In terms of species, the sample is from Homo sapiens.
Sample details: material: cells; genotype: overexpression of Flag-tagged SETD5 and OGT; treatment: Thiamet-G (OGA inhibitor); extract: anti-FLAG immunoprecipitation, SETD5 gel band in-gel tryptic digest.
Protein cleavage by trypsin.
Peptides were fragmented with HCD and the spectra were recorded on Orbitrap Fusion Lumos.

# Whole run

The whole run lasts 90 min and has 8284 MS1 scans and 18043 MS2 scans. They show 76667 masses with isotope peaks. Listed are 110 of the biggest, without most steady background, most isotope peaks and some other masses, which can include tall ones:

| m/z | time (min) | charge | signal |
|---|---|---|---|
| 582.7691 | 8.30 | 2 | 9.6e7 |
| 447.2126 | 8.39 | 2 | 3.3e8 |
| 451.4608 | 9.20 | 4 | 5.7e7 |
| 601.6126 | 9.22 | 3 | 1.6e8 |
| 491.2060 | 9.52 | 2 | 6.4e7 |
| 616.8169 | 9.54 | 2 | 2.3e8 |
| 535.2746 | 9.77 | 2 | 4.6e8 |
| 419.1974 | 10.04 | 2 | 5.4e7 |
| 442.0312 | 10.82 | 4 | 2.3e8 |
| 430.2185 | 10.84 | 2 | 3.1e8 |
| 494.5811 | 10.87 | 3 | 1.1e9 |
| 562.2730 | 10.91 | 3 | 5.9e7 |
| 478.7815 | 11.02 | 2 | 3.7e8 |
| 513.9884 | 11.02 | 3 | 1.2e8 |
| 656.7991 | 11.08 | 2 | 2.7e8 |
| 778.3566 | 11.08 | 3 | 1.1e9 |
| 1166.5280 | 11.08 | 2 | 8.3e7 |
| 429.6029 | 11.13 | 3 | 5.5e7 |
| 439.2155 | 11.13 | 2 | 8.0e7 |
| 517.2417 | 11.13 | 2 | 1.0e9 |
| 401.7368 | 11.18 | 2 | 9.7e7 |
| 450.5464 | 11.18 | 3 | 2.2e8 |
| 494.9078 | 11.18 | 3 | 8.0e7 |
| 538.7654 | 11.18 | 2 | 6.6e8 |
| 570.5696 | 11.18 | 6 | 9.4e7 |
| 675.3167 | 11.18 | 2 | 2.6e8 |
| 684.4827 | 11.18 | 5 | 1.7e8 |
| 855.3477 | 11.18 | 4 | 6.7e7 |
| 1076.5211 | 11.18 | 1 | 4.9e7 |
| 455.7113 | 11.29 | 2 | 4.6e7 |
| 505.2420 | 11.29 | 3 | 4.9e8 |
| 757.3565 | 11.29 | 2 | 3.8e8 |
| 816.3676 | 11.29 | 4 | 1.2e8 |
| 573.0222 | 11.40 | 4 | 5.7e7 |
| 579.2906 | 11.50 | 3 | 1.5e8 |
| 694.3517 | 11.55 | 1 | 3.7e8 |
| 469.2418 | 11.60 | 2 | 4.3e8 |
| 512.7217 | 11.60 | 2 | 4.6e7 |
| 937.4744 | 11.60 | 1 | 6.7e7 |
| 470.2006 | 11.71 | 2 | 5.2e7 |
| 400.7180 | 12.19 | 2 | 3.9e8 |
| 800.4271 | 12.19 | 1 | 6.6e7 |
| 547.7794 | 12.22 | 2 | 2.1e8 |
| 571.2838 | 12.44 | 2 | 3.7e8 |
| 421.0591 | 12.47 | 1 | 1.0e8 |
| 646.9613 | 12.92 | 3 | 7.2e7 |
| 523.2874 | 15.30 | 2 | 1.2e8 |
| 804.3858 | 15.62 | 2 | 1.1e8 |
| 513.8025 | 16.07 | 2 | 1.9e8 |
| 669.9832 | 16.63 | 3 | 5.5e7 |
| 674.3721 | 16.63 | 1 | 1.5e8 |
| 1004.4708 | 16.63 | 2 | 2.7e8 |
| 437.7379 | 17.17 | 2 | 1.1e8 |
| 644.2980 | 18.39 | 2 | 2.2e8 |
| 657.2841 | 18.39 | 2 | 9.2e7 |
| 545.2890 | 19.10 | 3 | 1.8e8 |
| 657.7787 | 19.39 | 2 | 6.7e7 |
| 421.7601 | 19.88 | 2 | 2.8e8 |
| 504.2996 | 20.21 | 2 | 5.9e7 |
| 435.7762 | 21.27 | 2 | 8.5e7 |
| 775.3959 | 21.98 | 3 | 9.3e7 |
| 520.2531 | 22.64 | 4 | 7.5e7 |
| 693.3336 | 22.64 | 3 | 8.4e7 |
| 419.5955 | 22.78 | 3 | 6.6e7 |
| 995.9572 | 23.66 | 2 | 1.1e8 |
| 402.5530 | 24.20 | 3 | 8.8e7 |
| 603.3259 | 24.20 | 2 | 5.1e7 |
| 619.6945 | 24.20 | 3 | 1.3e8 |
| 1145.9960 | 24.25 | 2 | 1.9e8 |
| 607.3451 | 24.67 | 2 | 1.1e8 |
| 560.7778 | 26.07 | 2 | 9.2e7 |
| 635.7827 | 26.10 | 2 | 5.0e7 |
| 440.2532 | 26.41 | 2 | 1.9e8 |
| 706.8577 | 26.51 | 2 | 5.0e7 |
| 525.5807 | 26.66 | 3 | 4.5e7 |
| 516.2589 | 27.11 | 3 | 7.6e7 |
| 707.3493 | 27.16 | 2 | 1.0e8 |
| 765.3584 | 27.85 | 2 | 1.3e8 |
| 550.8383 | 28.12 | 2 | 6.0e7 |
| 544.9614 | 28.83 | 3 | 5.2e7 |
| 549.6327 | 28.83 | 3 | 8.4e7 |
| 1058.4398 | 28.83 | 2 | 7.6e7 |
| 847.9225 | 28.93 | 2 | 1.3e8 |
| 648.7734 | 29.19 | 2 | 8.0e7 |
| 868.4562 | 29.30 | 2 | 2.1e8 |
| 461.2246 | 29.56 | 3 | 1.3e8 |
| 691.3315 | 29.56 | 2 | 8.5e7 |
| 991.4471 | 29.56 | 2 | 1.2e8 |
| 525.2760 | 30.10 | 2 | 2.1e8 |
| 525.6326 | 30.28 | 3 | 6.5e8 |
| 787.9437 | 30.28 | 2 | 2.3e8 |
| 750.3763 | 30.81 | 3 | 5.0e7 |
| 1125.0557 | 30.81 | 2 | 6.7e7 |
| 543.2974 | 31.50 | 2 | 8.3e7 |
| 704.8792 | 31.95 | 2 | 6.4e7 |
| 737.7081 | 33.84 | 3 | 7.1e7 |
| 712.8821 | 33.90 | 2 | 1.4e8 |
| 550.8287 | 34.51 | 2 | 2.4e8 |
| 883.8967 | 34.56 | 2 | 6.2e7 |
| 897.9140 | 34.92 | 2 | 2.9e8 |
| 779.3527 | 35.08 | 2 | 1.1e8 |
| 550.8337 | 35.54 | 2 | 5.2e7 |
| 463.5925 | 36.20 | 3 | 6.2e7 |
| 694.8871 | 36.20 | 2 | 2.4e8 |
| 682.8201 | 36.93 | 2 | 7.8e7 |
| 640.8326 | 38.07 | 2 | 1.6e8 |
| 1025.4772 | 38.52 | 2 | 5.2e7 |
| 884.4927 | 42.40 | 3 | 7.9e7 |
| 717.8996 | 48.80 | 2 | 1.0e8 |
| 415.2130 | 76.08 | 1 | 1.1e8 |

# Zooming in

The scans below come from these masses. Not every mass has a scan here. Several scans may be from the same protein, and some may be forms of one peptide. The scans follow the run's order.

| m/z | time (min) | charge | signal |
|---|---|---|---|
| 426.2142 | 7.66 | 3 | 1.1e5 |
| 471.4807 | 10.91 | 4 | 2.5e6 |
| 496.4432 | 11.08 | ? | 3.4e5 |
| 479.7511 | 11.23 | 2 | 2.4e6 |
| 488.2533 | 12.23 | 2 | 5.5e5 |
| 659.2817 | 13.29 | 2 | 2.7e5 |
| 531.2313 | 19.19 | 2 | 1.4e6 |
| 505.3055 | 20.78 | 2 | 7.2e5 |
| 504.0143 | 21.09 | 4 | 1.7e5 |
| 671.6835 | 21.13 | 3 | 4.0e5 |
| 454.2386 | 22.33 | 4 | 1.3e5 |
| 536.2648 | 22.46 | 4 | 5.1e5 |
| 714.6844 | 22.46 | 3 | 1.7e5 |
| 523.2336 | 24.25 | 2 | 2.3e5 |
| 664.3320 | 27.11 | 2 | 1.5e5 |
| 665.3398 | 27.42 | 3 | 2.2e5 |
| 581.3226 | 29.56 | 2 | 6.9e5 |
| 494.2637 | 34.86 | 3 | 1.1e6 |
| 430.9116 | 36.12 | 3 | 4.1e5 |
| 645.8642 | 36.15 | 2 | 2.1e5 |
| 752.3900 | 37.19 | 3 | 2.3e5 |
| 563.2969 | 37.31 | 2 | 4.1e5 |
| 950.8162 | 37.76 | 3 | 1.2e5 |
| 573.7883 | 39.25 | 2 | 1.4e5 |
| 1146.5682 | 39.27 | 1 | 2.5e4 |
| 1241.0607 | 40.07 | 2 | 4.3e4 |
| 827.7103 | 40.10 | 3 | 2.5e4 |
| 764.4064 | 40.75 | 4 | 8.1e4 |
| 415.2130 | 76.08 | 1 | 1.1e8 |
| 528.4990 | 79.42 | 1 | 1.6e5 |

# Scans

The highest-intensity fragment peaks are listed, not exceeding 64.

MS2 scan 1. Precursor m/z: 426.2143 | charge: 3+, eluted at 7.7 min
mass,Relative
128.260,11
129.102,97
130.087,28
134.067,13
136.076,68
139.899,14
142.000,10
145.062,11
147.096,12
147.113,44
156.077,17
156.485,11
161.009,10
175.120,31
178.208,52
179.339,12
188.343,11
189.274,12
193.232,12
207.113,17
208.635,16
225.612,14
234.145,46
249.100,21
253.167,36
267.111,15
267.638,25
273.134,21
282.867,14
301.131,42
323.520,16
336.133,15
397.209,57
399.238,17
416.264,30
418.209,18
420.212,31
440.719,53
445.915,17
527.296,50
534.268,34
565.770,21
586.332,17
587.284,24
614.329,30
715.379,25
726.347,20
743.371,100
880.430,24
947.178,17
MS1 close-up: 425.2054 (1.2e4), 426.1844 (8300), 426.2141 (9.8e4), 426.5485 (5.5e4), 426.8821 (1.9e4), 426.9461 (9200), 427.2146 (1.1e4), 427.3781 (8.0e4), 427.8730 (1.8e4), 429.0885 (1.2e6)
Assignments: y1 +K (147.113), y2 +S (234.145), y3 +Y (397.209), y4 +H (534.268), y4^2 (267.638), b3 +LRE (399.238), b4 +Q (527.296), b5 +S (614.329), b6 +E (743.371), b7 +H (880.430), b7^2 (440.719), b9^2 +YS (565.770), y1-18 (129.102), y1-17 (130.087), b2-17 (253.167), b6-17 (726.347), a5 (586.332), a6 (715.379), precursor-18^3 (420.212), internal-EH-18 (249.100), internal-EH (267.111), internal-HY-28 (273.134), internal-HY (301.131), imm(Y) (136.076)
Candidate peptides: {"LREQSEHYSK": 0.99}

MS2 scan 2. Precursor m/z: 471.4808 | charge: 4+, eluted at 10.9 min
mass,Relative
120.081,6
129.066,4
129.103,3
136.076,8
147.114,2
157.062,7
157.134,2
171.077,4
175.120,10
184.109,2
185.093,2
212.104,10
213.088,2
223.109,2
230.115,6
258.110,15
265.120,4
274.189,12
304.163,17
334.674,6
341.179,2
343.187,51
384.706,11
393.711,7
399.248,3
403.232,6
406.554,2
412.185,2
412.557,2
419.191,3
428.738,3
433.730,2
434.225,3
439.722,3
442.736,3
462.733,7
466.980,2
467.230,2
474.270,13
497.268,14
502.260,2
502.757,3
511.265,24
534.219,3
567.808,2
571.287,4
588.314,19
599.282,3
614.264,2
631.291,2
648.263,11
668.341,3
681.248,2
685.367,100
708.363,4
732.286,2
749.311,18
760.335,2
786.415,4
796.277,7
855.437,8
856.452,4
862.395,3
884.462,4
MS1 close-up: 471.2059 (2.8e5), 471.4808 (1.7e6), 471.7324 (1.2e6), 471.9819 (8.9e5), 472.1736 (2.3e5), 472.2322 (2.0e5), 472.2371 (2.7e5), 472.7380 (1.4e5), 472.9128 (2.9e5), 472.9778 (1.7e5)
Assignments: y1 +R (175.120), y2 +E (304.163), y3 +D (419.191), y4 +D (534.219), y5 +N (648.263), y6 +T (749.311), y7 +I (862.395), b3 +NRK (399.248), b8 (884.462), b8^2 (442.736), b9^2 +H (511.265), b9^3 (341.179), b10^2 +I (567.808), b11^3 +T (412.557), y6-17 (732.286), b8-18^2 (433.730), b8-17^2 (434.225), b9-18^2 (502.260), b9-17^2 (502.757), precursor-18^4 (466.980), precursor-17^4 (467.230)
Candidate peptides: {"NRKPSDSVHITNDDER": 0.99}

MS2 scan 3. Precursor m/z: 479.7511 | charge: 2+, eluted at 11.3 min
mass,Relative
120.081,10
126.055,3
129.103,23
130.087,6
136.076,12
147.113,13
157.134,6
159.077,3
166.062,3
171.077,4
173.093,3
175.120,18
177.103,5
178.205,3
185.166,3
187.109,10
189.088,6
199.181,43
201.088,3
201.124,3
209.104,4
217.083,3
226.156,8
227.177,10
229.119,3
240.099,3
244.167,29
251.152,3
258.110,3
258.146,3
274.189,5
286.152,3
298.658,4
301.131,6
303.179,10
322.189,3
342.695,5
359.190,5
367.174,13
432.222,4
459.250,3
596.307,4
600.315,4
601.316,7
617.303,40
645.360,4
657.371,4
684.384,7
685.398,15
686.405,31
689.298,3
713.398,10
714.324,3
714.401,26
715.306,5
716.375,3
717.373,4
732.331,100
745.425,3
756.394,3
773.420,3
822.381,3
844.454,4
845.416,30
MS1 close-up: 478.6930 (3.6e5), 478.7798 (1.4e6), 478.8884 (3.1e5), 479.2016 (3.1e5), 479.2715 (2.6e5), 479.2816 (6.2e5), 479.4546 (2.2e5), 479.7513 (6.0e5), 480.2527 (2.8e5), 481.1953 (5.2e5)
Assignments: y1 +R (175.120), y2 +Q (303.179), y3 +E (432.222), y5 +GQ (617.303), y6 +N[+0.9840] (732.331), y7 +L (845.416), b2 +IL (227.177), y2-17 (286.152), y6-18 (714.324), y6-17 (715.306), a2 (199.181), internal-LN[+0.9840]-28 (201.124), internal-LN[+0.9840] (229.119), internal-QE-18 (240.099), internal-QE (258.110)
Candidate peptides: {"ILN[+0.9840]GQEQR": 0.99}

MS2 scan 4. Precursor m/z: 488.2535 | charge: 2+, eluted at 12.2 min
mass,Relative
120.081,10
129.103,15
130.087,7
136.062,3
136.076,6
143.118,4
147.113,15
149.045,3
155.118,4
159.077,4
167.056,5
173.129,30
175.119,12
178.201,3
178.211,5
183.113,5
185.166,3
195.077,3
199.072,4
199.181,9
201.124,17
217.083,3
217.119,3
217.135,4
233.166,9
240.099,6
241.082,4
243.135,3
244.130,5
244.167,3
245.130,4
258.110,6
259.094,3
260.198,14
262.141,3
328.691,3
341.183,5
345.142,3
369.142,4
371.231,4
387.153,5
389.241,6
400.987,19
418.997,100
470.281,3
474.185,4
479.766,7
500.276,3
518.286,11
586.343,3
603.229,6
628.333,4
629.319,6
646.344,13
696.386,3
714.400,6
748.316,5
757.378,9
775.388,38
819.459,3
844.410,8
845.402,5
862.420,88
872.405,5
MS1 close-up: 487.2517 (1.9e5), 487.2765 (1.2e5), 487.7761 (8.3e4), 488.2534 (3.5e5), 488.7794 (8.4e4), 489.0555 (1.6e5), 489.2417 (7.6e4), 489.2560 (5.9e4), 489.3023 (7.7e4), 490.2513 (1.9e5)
Assignments: y1 +K (147.113), y2 +L (260.198), y3 +E (389.241), y4 +E (518.286), y5 +Q (646.344), y6 +E (775.388), y7 +S (862.420), b2 +LS (201.124), y1-18 (129.103), y1-17 (130.087), y3-18 (371.231), y4-18 (500.276), y5-18 (628.333), y5-17 (629.319), y6-18 (757.378), y7-18 (844.410), b2-18 (183.113), a2 (173.129), internal-SE-18 (199.072), internal-SE (217.083), internal-EQ-18 (240.099), internal-EE-18 (241.082), internal-EL (243.135), internal-EQ (258.110), internal-EE (259.094), internal-SEQ (345.142), internal-EQE-18 (369.142), internal-EQE (387.153), internal-SEQE (474.185)
Candidate peptides: {"LSEQEELK": 0.99}

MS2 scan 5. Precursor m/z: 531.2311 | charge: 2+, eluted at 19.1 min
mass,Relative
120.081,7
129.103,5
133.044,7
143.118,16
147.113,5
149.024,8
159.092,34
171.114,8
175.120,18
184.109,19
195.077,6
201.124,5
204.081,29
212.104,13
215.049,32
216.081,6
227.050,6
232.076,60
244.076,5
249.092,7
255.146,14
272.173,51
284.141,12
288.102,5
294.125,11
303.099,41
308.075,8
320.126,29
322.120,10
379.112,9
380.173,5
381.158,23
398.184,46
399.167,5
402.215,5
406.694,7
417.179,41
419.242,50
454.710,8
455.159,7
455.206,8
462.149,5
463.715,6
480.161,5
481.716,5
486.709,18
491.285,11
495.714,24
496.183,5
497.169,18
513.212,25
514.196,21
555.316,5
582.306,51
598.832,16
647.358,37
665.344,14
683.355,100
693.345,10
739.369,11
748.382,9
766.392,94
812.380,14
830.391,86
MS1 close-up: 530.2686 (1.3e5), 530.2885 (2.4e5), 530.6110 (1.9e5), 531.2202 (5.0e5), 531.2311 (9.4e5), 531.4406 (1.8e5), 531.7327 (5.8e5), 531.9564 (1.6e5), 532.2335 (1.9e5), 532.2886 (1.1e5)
Assignments: y1 +R (175.120), y2 +P (272.173), y3 +F (419.242), y4 +Y (582.306), y5 +T (683.355), y6 +M[+15.9949] (830.391), y7^2 +C[+57.0215] (495.714), b2 +AC[+57.0215] (232.076), b3 +M[+15.9949] (379.112), b4 +T (480.161), y2-17 (255.146), y3-17 (402.215), y5-18 (665.344), y6-64 (766.392), y6-18 (812.380), y6-18^2 (406.694), y7-64^2 (463.715), y7-18^2 (486.709), b4-18 (462.149), a2 (204.081), internal-M[+15.9949]T (249.092), internal-C[+57.0215]M[+15.9949] (308.075), imm(F) (120.081), imm(C(cam)) (133.044)
Candidate peptides: {"AC[+57.0215]M[+15.9949]TYFPR": 0.99}

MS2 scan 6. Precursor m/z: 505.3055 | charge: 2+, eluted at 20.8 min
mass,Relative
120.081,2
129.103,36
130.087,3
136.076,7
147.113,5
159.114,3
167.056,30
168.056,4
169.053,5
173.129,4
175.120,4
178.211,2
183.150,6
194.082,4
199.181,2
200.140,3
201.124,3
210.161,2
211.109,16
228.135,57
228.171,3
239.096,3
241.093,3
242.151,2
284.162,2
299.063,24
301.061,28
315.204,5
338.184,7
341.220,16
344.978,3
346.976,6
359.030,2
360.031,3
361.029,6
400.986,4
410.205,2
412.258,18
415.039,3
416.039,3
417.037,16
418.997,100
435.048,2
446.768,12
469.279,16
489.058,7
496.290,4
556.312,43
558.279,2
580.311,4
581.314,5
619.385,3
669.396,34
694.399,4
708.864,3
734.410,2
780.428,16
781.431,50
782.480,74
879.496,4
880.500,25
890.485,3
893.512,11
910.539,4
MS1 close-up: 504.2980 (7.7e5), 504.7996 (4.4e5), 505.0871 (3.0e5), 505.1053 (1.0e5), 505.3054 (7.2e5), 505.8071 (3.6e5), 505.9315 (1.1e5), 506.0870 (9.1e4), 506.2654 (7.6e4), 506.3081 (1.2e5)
Assignments: y1 +K (147.113), y3 +PA (315.204), y4 +P (412.258), y5 +G (469.279), y6 +S (556.312), y7 +I (669.396), y8 +L (782.480), y9 +Q (910.539), b2 +VQ (228.135), b3 +L (341.220), y1-18 (129.103), y1-17 (130.087), y2-17 (201.124), y9-17 (893.512), y9-18^2 (446.768), b2-17 (211.109), a2 (200.140), internal-QL (242.151)
Candidate peptides: {"VQLISGPPAK": 0.99}

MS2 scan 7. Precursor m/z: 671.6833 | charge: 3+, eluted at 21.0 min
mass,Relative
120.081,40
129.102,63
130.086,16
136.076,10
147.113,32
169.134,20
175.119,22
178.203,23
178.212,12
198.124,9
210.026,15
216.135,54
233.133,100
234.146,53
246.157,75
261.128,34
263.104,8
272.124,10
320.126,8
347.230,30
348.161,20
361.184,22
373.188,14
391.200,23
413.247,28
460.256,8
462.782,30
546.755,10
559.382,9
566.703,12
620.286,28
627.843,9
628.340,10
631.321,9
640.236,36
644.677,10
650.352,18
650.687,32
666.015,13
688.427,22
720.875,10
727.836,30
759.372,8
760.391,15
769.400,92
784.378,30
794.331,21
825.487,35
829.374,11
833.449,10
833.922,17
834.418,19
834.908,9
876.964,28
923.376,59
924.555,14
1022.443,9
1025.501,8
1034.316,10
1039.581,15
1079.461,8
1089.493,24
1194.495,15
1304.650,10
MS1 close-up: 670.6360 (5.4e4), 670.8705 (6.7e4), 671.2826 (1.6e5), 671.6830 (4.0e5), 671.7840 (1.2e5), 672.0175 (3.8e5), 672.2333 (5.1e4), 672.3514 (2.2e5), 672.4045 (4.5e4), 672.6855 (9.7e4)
Assignments: y1 +K (147.113), y2 +S (234.146), y3 +L (347.230), y5 +LV (559.382), y6 +E (688.427), y7 +H (825.487), y7^2 (413.247), y8 +V (924.555), y8^2 (462.782), y9 +D (1039.581), y11^2 +SQ (627.843), y13^2 +AD (720.875), y14^2 +P (769.400), y15^2 +K (833.449), y16^2 +S (876.964), b2 +M[+15.9949]I (261.128), b3 +S (348.161), b7 (759.372), b10 +SQD (1089.493), b13^2 +VHE (727.836), b14^2 +L (784.378), y1-18 (129.102), y1-17 (130.086), y2-18 (216.135), y14-18^2 (760.391), b8-17 (829.374), b10-64 (1025.501), a2 (233.133), precursor-64^3 (650.352), precursor-17^3 (666.015), y11^2 isotope (628.340), precursor-64^3 isotope (650.687)
Candidate peptides: {"M[+15.9949]ISKPADSQDVHELVLSK": 0.99}

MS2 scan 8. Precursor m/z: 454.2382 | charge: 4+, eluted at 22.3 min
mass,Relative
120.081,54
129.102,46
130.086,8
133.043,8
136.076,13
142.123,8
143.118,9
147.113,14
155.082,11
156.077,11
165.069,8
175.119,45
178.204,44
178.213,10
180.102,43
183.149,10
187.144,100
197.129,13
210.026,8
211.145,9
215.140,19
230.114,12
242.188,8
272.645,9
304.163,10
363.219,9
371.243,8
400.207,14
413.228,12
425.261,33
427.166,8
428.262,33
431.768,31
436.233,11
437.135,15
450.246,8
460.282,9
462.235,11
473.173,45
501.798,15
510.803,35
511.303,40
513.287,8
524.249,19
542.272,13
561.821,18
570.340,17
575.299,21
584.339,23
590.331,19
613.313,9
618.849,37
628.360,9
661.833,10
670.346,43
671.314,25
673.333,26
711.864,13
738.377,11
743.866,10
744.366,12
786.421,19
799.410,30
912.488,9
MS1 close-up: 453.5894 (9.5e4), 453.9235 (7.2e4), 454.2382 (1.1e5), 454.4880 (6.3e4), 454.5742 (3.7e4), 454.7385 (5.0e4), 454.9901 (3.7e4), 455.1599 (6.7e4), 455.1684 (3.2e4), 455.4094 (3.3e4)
Assignments: y1 +R (175.119), y3 +TH (413.228), y4 +E (542.272), y5 +E (671.314), y6 +K (799.410), y6^2 (400.207), y7 +I (912.488), y8^2 +L (513.287), y9^2 +P (561.821), y10^2 +G (590.331), y11^2 +C[+57.0215] (670.346), y12^2 +M[+15.9949] (743.866), b2 +TI (215.140), y11-17^2 (661.833), y12-64^2 (711.864), b2-18 (197.129), a2 (187.144), imm(C(cam)) (133.043), y12^2 isotope (744.366)
Candidate peptides: {"TILM[+15.9949]C[+57.0215]GPLIKEETHR": 0.99}

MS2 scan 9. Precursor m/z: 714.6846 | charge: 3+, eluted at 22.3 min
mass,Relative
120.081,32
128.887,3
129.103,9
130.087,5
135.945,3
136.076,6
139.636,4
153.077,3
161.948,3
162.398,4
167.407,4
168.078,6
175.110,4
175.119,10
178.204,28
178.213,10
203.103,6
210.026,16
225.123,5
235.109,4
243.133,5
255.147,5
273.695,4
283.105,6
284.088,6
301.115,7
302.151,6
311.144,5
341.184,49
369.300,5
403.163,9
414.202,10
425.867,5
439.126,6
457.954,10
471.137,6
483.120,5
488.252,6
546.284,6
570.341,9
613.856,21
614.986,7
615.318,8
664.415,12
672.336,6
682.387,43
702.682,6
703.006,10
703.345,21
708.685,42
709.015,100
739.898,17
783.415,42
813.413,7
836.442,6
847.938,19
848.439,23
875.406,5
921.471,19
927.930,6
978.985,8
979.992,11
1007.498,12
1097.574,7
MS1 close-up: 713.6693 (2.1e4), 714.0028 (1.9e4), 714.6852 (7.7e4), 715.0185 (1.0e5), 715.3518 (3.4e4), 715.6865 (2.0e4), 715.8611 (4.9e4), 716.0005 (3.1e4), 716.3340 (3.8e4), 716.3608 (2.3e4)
Assignments: y1 +R (175.119), y6 (664.415), y10^2 (570.341), y11^2 +S (613.856), y12^2 +H (682.387), y13^2 +D (739.898), y14^2 +S (783.415), y15^2 +E (847.938), y16^2 +F (921.471), y17^2 +D (978.985), y18^2 +G (1007.498), b3 +QGD (301.115), y2-17 (255.147), b2-18 (168.078), b3-18 (283.105), b3-17 (284.088), precursor-18^3 (708.685), precursor-17^3 (709.015), imm(F) (120.081), imm(Y) (136.076), y15^2 isotope (848.439)
Candidate peptides: {"QGDFESDHSGYVRPVPVPR": 0.99}

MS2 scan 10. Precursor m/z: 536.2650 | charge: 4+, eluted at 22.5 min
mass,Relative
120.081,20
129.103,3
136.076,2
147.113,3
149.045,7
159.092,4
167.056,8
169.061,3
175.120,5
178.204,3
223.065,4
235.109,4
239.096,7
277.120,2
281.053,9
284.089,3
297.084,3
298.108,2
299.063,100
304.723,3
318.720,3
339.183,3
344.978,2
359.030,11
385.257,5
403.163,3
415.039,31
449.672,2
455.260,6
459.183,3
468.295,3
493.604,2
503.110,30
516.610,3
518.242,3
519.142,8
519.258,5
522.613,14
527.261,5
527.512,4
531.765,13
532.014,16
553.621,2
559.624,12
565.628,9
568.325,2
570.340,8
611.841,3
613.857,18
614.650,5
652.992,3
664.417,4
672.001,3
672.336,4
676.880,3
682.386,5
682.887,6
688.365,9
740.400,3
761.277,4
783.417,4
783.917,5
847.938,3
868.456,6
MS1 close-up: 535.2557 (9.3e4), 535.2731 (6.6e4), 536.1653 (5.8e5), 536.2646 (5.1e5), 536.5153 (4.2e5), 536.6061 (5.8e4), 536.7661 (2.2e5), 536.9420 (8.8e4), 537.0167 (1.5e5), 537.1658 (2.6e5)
The same neutral mass as scan 9, in a different charge state and at about the same time. Shared peaks include that scan's y1, y6, y10^2, y11^2, y12^2, y14^2 and y15^2.
Assignments: y1 +R (175.120), y4 +PVP (468.295), y6 +PV (664.417), y10^2 (570.340), y11^2 +S (613.857), y12^2 +H (682.386), y12^3 (455.260), y13^3 +D (493.604), y14^2 +S (783.417), y14^3 (522.613), y15^2 +E (847.938), y15^3 (565.628), y16^3 +F (614.650), y17^3 +D (652.992), y18^3 +G (672.001), b2-17 (169.061), b3-17 (284.089), b7-18 (761.277), b8-18^2 (449.672), precursor-18^4 (531.765), precursor-17^4 (532.014), imm(F) (120.081), imm(Y) (136.076), y18^3 isotope (672.336), y12^2 isotope (682.887), y14^2 isotope (783.917)
Candidate peptides: {"QGDFESDHSGYVRPVPVPR": 0.99}

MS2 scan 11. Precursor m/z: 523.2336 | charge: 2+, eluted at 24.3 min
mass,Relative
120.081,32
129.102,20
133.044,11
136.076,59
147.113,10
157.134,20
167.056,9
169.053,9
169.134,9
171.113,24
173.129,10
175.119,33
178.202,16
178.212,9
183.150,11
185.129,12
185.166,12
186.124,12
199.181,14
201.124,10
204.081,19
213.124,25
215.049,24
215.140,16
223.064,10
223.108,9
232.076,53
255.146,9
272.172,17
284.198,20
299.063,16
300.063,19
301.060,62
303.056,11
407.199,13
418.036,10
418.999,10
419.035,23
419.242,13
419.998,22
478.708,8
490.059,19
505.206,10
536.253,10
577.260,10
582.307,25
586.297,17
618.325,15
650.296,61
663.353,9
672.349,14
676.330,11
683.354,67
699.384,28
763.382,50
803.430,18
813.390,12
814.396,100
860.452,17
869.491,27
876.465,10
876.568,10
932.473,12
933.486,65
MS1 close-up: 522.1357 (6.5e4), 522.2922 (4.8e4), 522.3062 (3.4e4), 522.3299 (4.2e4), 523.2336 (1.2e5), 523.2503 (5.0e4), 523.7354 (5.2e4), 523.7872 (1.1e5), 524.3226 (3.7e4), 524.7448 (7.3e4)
Relative to scan 5, this peptide measures about 15.99 Da lighter. Shared peaks include that scan's b2, y1, y2, y3, y4 and y5. Moved by the same mass: scan 5's y6 to 814.396.
Assignments: y1 +R (175.119), y2 +P (272.172), y3 +F (419.242), y4 +Y (582.307), y5 +T (683.354), y6 +M (814.396), b2 +AC[+57.0215] (232.076), y2-17 (255.146), y7-18^2 (478.708), a2 (204.081), imm(F) (120.081), imm(C(cam)) (133.044), imm(Y) (136.076)
Candidate peptides: {"AC[+57.0215]MTYFPR": 0.99}
Further peaks fit a co-eluting peptide: IGLINDM[+15.9949]VR [z=2] - b2 (171.113), b3 (284.198), y4 (536.253), y5 (650.296), y6 (763.382), y7 (876.465), y8 (933.486)

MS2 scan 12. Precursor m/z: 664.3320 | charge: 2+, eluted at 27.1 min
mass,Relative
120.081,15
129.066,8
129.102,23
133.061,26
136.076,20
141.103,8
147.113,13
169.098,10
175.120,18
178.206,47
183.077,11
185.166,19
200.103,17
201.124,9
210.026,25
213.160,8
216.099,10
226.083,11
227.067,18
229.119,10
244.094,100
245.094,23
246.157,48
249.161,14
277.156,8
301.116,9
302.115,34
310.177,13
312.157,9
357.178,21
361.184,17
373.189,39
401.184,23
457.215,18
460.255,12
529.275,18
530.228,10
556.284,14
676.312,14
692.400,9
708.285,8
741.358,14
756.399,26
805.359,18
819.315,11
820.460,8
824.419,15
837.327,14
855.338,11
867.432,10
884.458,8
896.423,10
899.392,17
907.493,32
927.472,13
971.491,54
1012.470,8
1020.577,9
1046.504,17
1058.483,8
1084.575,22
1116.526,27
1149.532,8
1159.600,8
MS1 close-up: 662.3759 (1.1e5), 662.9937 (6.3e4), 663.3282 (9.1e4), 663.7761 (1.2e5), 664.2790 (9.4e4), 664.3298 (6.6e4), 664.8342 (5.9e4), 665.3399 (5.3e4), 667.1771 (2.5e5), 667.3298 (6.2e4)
Assignments: y1 +K (147.113), y2 +Y (310.177), y3 +M[+15.9949] (457.215), y4 +V (556.284), y6 +SI (756.399), y7 +Q (884.458), y8 +S (971.491), y9 +L (1084.575), b2 +DQ (244.094), b3 +L (357.178), y1-18 (129.102), y6-64 (692.400), y7-64 (820.460), y7-17 (867.432), y8-64 (907.493), y9-64 (1020.577), b2-18 (226.083), b2-17 (227.067), a2 (216.099), imm(Y) (136.076)
Candidate peptides: {"DQLSQSIVM[+15.9949]YK": 0.99}

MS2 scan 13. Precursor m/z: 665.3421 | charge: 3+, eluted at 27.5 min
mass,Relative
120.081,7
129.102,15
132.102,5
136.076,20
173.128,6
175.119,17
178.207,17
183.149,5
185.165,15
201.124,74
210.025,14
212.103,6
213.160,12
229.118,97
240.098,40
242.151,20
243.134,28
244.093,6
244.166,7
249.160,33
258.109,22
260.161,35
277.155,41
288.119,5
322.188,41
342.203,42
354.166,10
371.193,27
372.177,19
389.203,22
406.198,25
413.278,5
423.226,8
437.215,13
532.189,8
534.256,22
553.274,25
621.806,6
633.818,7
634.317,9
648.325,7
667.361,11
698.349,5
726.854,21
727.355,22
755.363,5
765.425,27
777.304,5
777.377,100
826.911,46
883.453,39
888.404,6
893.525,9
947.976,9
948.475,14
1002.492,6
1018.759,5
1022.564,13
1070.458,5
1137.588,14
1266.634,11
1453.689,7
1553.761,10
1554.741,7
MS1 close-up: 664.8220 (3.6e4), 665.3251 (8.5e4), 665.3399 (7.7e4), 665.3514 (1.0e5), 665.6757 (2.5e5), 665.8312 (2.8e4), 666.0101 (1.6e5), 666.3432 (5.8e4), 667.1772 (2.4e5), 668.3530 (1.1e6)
Assignments: y1 +R (175.119), y4 +YSQ (553.274), y6 +VL (765.425), y7 +K (893.525), y8 +E (1022.564), y9 +D (1137.588), y10 +E (1266.634), y10^2 (633.818), y11^2 +E (698.349), y12^2 +G (726.854), y13^2 +T (777.377), y14^2 +V (826.911), y15^2 +L (883.453), y16^2 +E (947.976), b2 +VE (229.118), b3 +L (342.203), a2 (201.124), internal-LV-28 (185.165), internal-LV (213.160), internal-EL (243.134), internal-LY-28 (249.160), internal-LY (277.155), internal-TGE (288.119), imm(Y) (136.076), y10^2 isotope (634.317), y12^2 isotope (727.355), y16^2 isotope (948.475)
Candidate peptides: {"VELVTGEEDEKVLYSQR": 0.99}

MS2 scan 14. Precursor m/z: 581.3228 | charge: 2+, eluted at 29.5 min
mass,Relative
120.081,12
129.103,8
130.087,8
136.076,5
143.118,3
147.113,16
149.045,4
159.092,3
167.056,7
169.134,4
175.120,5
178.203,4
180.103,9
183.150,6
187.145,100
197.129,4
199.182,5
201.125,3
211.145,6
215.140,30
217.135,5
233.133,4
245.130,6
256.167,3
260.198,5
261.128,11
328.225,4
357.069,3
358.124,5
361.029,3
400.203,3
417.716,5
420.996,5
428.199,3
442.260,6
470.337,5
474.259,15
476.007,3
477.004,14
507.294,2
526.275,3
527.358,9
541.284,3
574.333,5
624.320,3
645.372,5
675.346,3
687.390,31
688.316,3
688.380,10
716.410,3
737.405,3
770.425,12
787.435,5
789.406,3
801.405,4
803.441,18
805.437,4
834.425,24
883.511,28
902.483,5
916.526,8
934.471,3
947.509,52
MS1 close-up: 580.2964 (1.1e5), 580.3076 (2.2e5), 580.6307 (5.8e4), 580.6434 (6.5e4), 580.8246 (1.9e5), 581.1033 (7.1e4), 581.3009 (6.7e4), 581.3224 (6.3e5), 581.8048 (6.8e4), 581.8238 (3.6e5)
Against scan 8, the neutral mass is about 652.29 Da lighter. Shared peaks include scan 8's b2. Moved by the same mass, divided by the ion's charge: scan 8's y6 to 147.113 (y1 here), y7 to 260.198 (y2 here), y12^2 to 417.716 (y7^2 here).
Assignments: y1 +K (147.113), y2 +I (260.198), y4 +PL (470.337), y5 +G (527.358), y6 +C[+57.0215] (687.390), y7 +M[+15.9949] (834.425), y7^2 (417.716), y8 +L (947.509), y8^2 (474.259), b2 +TI (215.140), b3 +L (328.225), y1-18 (129.103), y1-17 (130.087), y7-64 (770.425), y8-64 (883.511), y8-64^2 (442.260), b2-18 (197.129), a2 (187.145), internal-PL-28 (183.150), internal-PL (211.145), internal-LM[+15.9949]-28 (233.133), internal-LM[+15.9949] (261.128), internal-C[+57.0215]GPL (428.199)
Candidate peptides: {"TILM[+15.9949]C[+57.0215]GPLIK": 0.99}

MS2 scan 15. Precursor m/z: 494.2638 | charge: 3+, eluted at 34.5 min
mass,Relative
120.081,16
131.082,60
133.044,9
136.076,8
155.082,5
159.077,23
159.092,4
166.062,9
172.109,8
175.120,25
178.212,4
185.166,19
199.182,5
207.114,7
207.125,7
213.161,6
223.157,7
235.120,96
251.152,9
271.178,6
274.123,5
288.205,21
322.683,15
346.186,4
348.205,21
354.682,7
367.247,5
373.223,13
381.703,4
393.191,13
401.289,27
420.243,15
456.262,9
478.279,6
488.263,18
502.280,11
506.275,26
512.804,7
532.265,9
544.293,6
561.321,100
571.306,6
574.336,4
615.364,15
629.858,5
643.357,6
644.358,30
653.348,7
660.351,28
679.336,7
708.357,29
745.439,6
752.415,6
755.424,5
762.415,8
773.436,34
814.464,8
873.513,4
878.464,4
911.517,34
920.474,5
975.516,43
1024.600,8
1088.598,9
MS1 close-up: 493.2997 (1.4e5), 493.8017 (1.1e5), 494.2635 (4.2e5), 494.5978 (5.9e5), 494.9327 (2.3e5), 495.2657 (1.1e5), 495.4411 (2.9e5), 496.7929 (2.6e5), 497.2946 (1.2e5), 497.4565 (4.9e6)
Assignments: y1 +R (175.120), y2 +L (288.205), y3 +L (401.289), y4 +C[+57.0215] (561.321), y5 +M[+15.9949] (708.357), y5^2 (354.682), y7 +GL (878.464), y8 +P (975.516), y8^2 (488.263), y9 +L (1088.598), b2 +SA (159.077), b4 +PH (393.191), b5 +L (506.275), b7 +PG (660.351), b8 +L (773.436), b9 +M[+15.9949] (920.474), y2-17 (271.178), y4-17 (544.293), y5-64 (644.358), y5-64^2 (322.683), y7-64 (814.464), y8-64 (911.517), y8-64^2 (456.262), y9-64 (1024.600), y11-17^2 (653.348), b8-18 (755.424), a2 (131.082), a5 (478.279), a8 (745.439), internal-PG (155.082), internal-PH-28 (207.125), internal-HL-28 (223.157), internal-PH (235.120), internal-HL (251.152), internal-C[+57.0215]L (274.123), internal-PHL (348.205), internal-PHLPG (502.280), internal-PHLPGL (615.364), imm(C(cam)) (133.044)
Candidate peptides: {"SAPHLPGLM[+15.9949]C[+57.0215]LLR": 0.99}

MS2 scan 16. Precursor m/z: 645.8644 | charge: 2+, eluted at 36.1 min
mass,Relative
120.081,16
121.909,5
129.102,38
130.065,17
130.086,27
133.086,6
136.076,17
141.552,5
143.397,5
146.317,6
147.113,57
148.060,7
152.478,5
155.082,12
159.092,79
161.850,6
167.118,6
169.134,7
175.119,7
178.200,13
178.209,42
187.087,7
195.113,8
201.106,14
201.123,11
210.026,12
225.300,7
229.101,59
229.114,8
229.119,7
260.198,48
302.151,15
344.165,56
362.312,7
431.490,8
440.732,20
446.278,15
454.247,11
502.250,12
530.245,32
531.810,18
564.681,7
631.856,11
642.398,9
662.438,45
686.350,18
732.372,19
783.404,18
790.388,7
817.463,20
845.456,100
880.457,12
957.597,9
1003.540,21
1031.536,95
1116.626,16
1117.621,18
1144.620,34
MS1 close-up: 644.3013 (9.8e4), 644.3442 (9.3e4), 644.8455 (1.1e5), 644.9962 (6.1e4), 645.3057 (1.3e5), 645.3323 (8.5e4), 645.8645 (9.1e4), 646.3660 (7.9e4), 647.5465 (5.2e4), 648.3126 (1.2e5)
Assignments: y1 +K (147.113), y2 +L (260.198), y3 +W (446.278), y8^2 (531.810), b2 +ID (229.119), b6 (732.372), b7 +L (845.456), b8 +W (1031.536), b9 +L (1144.620), y1-18 (129.102), y1-17 (130.086), a2 (201.123), a7 (817.463), a8 (1003.540), a9 (1116.626), imm(F) (120.081), imm(W) (159.092), a9 isotope (1117.621)
Candidate peptides: {"IDREFALWLK": 0.98}

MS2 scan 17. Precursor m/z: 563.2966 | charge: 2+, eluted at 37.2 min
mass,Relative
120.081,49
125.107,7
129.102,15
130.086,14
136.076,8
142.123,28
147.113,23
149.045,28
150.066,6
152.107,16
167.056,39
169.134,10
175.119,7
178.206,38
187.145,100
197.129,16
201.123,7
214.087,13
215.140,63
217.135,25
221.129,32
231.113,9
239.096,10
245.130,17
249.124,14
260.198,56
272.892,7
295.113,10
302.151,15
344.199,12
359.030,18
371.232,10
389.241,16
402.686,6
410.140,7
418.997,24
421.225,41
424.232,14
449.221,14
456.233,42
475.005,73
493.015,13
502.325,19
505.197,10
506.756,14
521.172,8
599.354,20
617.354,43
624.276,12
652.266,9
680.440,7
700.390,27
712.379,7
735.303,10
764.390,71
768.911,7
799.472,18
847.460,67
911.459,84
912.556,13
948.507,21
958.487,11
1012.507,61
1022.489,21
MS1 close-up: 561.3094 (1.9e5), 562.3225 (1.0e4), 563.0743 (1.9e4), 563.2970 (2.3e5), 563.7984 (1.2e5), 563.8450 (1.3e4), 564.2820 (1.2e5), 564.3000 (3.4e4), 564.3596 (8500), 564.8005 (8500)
Assignments: y1 +K (147.113), y2 +L (260.198), y3 +E (389.241), y4 +L (502.325), y5 +D (617.354), y6 +M[+15.9949] (764.390), y7 +F (911.459), y7^2 (456.233), y8 +T (1012.507), y8^2 (506.756), b2 +LT (215.140), b5 +FM[+15.9949]D (624.276), y1-18 (129.102), y1-17 (130.086), y3-18 (371.232), y6-64 (700.390), y7-64 (847.460), y7-64^2 (424.232), y8-64 (948.507), b2-18 (197.129), b3-18 (344.199), a2 (187.145), internal-TF-28 (221.129), internal-TF-18 (231.113), internal-TF (249.124), internal-FM[+15.9949] (295.113), internal-FM[+15.9949]D (410.140), internal-M[+15.9949]DLE (505.197), imm(F) (120.081)
Candidate peptides: {"LTFM[+15.9949]DLELK": 0.99}

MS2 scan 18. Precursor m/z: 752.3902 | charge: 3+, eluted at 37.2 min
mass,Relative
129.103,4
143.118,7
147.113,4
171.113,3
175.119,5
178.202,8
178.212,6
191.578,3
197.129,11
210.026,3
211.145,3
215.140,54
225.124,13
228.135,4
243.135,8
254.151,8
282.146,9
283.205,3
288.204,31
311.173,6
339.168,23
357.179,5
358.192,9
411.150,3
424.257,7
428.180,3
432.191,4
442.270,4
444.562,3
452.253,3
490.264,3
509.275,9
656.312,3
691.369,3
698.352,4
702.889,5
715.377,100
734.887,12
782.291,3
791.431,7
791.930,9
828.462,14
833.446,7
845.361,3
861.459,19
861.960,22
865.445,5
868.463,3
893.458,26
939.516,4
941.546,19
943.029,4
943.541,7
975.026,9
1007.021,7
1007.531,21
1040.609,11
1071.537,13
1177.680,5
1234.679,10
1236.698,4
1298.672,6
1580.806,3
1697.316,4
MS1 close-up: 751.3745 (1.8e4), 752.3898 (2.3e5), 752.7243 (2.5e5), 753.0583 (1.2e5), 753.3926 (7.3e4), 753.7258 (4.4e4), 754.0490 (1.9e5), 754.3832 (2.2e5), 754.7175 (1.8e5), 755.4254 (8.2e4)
Assignments: y1 +R (175.119), y2 +L (288.204), y4 +SD (490.264), y6 +PQ (715.377), y6^2 (358.192), y7 +I (828.462), y8 +L (941.546), y9 +V (1040.609), y10 +H (1177.680), y12^2 +M[+15.9949]G (691.369), y13^2 +S (734.887), y14^2 +L (791.431), y16^2 +GM[+15.9949] (893.458), y19^2 +GGL (1007.021), b2 +EL (243.135), b4 +GG (357.179), y6-17 (698.352), y13-64^2 (702.889), y16-64^2 (861.459), y19-64^2 (975.026), b2-18 (225.124), b3-18 (282.146), b4-18 (339.168), b5-18 (452.253), b6-18 (509.275), b7-18 (656.312), a2 (215.140), internal-LG-28 (143.118), internal-LG (171.113), internal-IP (211.145), internal-LGG (228.135), internal-PQSD (428.180), y14^2 isotope (791.930), y16-64^2 isotope (861.960)
Candidate peptides: {"ELGGLGM[+15.9949]LSM[+15.9949]GHVLIPQSDLR": 0.99}

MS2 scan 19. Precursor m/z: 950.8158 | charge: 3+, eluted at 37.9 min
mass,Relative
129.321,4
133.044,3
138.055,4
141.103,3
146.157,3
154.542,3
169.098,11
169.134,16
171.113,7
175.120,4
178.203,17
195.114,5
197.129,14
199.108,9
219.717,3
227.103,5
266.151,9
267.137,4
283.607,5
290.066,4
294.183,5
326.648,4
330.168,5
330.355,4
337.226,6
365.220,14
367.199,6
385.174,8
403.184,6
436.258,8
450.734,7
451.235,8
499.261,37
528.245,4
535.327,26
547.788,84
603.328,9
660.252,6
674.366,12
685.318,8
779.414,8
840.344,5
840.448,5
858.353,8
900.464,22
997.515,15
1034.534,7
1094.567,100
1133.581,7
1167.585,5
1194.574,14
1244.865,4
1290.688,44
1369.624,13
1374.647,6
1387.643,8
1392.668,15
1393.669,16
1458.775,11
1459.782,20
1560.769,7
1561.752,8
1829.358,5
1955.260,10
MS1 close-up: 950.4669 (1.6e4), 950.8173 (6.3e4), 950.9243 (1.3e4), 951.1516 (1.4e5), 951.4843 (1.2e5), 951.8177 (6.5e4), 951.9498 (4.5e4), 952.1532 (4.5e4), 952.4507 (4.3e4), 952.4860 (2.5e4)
Assignments: y1 +R (175.120), y5 (603.328), y6 +A (674.366), y8 +PE (900.464), y8^2 (450.734), y9 +P (997.515), y9^2 (499.261), y10 +P (1094.567), y10^2 (547.788), y12 +PV (1290.688), y14 +PA (1458.775), b2 +VP (197.129), b3 +P (294.183), b5 +LQ (535.327), b7 +PM[+15.9949] (779.414), b10 +GPT (1034.534), b11 +C[+57.0215] (1194.574), b13 +PT (1392.668), b15 +PA (1560.769), a2 (169.134), internal-PA-28 (141.103), internal-PA (169.098), internal-PT-28 (171.113), internal-PP (195.114), internal-PT (199.108), internal-PE (227.103), internal-PAP (266.151), internal-PAPV (365.220), internal-PTPA (367.199), internal-EAPS (385.174), internal-PPLQ (436.258), internal-PM[+15.9949]GPTC[+57.0215] (660.252), imm(C(cam)) (133.044), y8^2 isotope (451.235), b13 isotope (1393.669)
Candidate peptides: {"VPPLQPM[+15.9949]GPTC[+57.0215]PTPAPVPPPEAPSPFR": 0.98}

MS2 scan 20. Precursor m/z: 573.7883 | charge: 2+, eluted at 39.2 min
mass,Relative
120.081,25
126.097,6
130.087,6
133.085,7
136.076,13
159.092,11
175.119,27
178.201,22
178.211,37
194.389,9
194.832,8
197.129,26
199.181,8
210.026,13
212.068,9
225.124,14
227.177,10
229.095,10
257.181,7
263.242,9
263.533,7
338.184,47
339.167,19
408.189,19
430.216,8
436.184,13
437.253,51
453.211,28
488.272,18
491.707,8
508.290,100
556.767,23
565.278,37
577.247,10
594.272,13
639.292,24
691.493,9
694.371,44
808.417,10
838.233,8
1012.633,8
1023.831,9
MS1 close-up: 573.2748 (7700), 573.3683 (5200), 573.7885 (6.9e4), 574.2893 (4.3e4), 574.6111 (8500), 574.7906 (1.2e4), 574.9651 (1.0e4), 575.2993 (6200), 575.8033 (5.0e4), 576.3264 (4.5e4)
Assignments: y1 +R (175.119), y2 +Y (338.184), y3 +V (437.253), y4 +A (508.290), y5 +W (694.371), y6 +N (808.417), b2 +[-17.0265]-QL (225.124), b3 +N (339.167), b4 +N (453.211), b5 +W (639.292), b4-17 (436.184), a2 (197.129), precursor-17^2 (565.278), internal-NN (229.095), imm(Y) (136.076), imm(W) (159.092)
Candidate peptides: {"[-17.0265]-QLNNWAVYR": 0.99}

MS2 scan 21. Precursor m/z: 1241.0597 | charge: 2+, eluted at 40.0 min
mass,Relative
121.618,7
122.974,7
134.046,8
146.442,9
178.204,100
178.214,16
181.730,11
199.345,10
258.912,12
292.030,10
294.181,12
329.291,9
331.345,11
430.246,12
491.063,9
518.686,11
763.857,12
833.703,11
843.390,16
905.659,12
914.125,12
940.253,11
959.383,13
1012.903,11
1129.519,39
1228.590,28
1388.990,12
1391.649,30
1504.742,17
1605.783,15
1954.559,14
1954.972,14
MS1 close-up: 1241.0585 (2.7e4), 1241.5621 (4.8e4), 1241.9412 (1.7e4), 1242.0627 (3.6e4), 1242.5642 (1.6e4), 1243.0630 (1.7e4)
Assignments: y2 +FK (294.181), y7 (843.390), y10 +NTA (1129.519), y11 +V (1228.590), y12 +Y (1391.649), y13 +L (1504.742), y14 +T (1605.783), b8-18 (959.383)
Candidate peptides: {"EIQDDM[+15.9949]QTLYVNTAADSFEFK": 0.90}

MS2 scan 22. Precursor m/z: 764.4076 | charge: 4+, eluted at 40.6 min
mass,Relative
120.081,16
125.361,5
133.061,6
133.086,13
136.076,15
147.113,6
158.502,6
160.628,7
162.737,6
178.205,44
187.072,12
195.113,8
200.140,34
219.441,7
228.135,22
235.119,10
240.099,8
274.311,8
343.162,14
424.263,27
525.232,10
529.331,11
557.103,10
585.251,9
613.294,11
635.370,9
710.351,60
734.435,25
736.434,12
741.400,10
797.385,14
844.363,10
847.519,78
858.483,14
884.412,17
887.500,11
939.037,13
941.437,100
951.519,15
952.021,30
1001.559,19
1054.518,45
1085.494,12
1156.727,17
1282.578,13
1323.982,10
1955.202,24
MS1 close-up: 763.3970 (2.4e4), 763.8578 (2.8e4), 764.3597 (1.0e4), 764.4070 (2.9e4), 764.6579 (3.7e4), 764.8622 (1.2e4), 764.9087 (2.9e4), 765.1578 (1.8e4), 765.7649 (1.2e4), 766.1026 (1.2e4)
Assignments: y5 (613.294), y6 +P (710.351), y7 +S (797.385), y8 +S (884.412), y9 +G (941.437), y10 +L (1054.518), b5 (635.370), b6 +V (734.435), b7 +L (847.519), b7^2 (424.263), b9^2 +PL (529.331), b10 +V (1156.727), b15^2 (858.483), b17^2 +GE (951.519), internal-GE (187.072), internal-VQ-28 (200.140), internal-VQ (228.135), imm(Y) (136.076), b17^2 isotope (952.021)
Candidate peptides: {"RLHDLVLPLVM[+15.9949]GVQQGEVLGSSPYTSSR": 0.90}

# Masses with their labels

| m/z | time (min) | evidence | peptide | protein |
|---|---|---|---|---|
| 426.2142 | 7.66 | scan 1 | LREQSEHYSK | CDC42BPA |
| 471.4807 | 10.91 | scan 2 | NRKPSDSVHITNDDER | SMCHD1 |
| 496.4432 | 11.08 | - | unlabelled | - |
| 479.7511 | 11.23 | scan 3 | ILN[+0.9840]GQEQR | SMCHD1 |
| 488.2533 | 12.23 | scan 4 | LSEQEELK | SMCHD1 |
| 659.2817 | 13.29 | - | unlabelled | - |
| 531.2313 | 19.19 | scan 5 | AC[+57.0215]M[+15.9949]TYFPR | PELP1 |
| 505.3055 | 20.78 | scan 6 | VQLISGPPAK | SMCHD1 |
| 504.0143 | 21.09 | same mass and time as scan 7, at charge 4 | M[+15.9949]ISKPADSQDVHELVLSK | SMCHD1 |
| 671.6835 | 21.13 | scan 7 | M[+15.9949]ISKPADSQDVHELVLSK | SMCHD1 |
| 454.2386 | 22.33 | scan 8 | TILM[+15.9949]C[+57.0215]GPLIKEETHR | PELP1 |
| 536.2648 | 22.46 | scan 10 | QGDFESDHSGYVRPVPVPR | SMCHD1 |
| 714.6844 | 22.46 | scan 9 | QGDFESDHSGYVRPVPVPR | SMCHD1 |
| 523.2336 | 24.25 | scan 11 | AC[+57.0215]MTYFPR | PELP1 |
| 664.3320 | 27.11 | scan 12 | DQLSQSIVM[+15.9949]YK | SMCHD1 |
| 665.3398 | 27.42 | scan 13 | VELVTGEEDEKVLYSQR | RANBP2 |
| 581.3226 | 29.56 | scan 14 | TILM[+15.9949]C[+57.0215]GPLIK | PELP1 |
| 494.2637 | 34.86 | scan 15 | SAPHLPGLM[+15.9949]C[+57.0215]LLR | PELP1 |
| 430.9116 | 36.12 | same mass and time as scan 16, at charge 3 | IDREFALWLK | SMCHD1 |
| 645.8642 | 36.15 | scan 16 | IDREFALWLK | SMCHD1 |
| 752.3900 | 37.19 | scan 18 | ELGGLGM[+15.9949]LSM[+15.9949]GHVLIPQSDLR | PRPF8 |
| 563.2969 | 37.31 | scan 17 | LTFM[+15.9949]DLELK | SMCHD1 |
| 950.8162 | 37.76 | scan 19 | VPPLQPM[+15.9949]GPTC[+57.0215]PTPAPVPPPEAPSPFR | PELP1 |
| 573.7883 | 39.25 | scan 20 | [-17.0265]-QLNNWAVYR | SMCHD1 |
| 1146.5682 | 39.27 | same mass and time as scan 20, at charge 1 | [-17.0265]-QLNNWAVYR | SMCHD1 |
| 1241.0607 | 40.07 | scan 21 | EIQDDM[+15.9949]QTLYVNTAADSFEFK | SMCHD1 |
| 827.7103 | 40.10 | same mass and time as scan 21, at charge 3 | EIQDDM[+15.9949]QTLYVNTAADSFEFK | SMCHD1 |
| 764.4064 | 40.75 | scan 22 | RLHDLVLPLVM[+15.9949]GVQQGEVLGSSPYTSSR | PELP1 |
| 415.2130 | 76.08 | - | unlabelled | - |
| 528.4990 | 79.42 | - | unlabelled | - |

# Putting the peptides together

- Scans 2, 3, 4, 6, 7, 9, 10, 12, 16, 17, 20 and 21: 11 peptides of Structural maintenance of chromosomes flexible hinge domain-containing protein 1 (SMCHD1, A6NHR9). These scans cover residues 193-201, 208-226, 252-269, 289-304, 394-414, 526-534, 545-552, 555-564, 1247-1256, 1631-1641 and 1696-1703 of its 2005 residues.
- Scans 5, 8, 11, 14, 15, 19 and 22: 6 peptides of Proline-, glutamic acid- and leucine-rich protein 1 (PELP1, Q8IZL8). These scans cover residues 62-74, 201-208, 532-574 and 635-661 of its 1130 residues.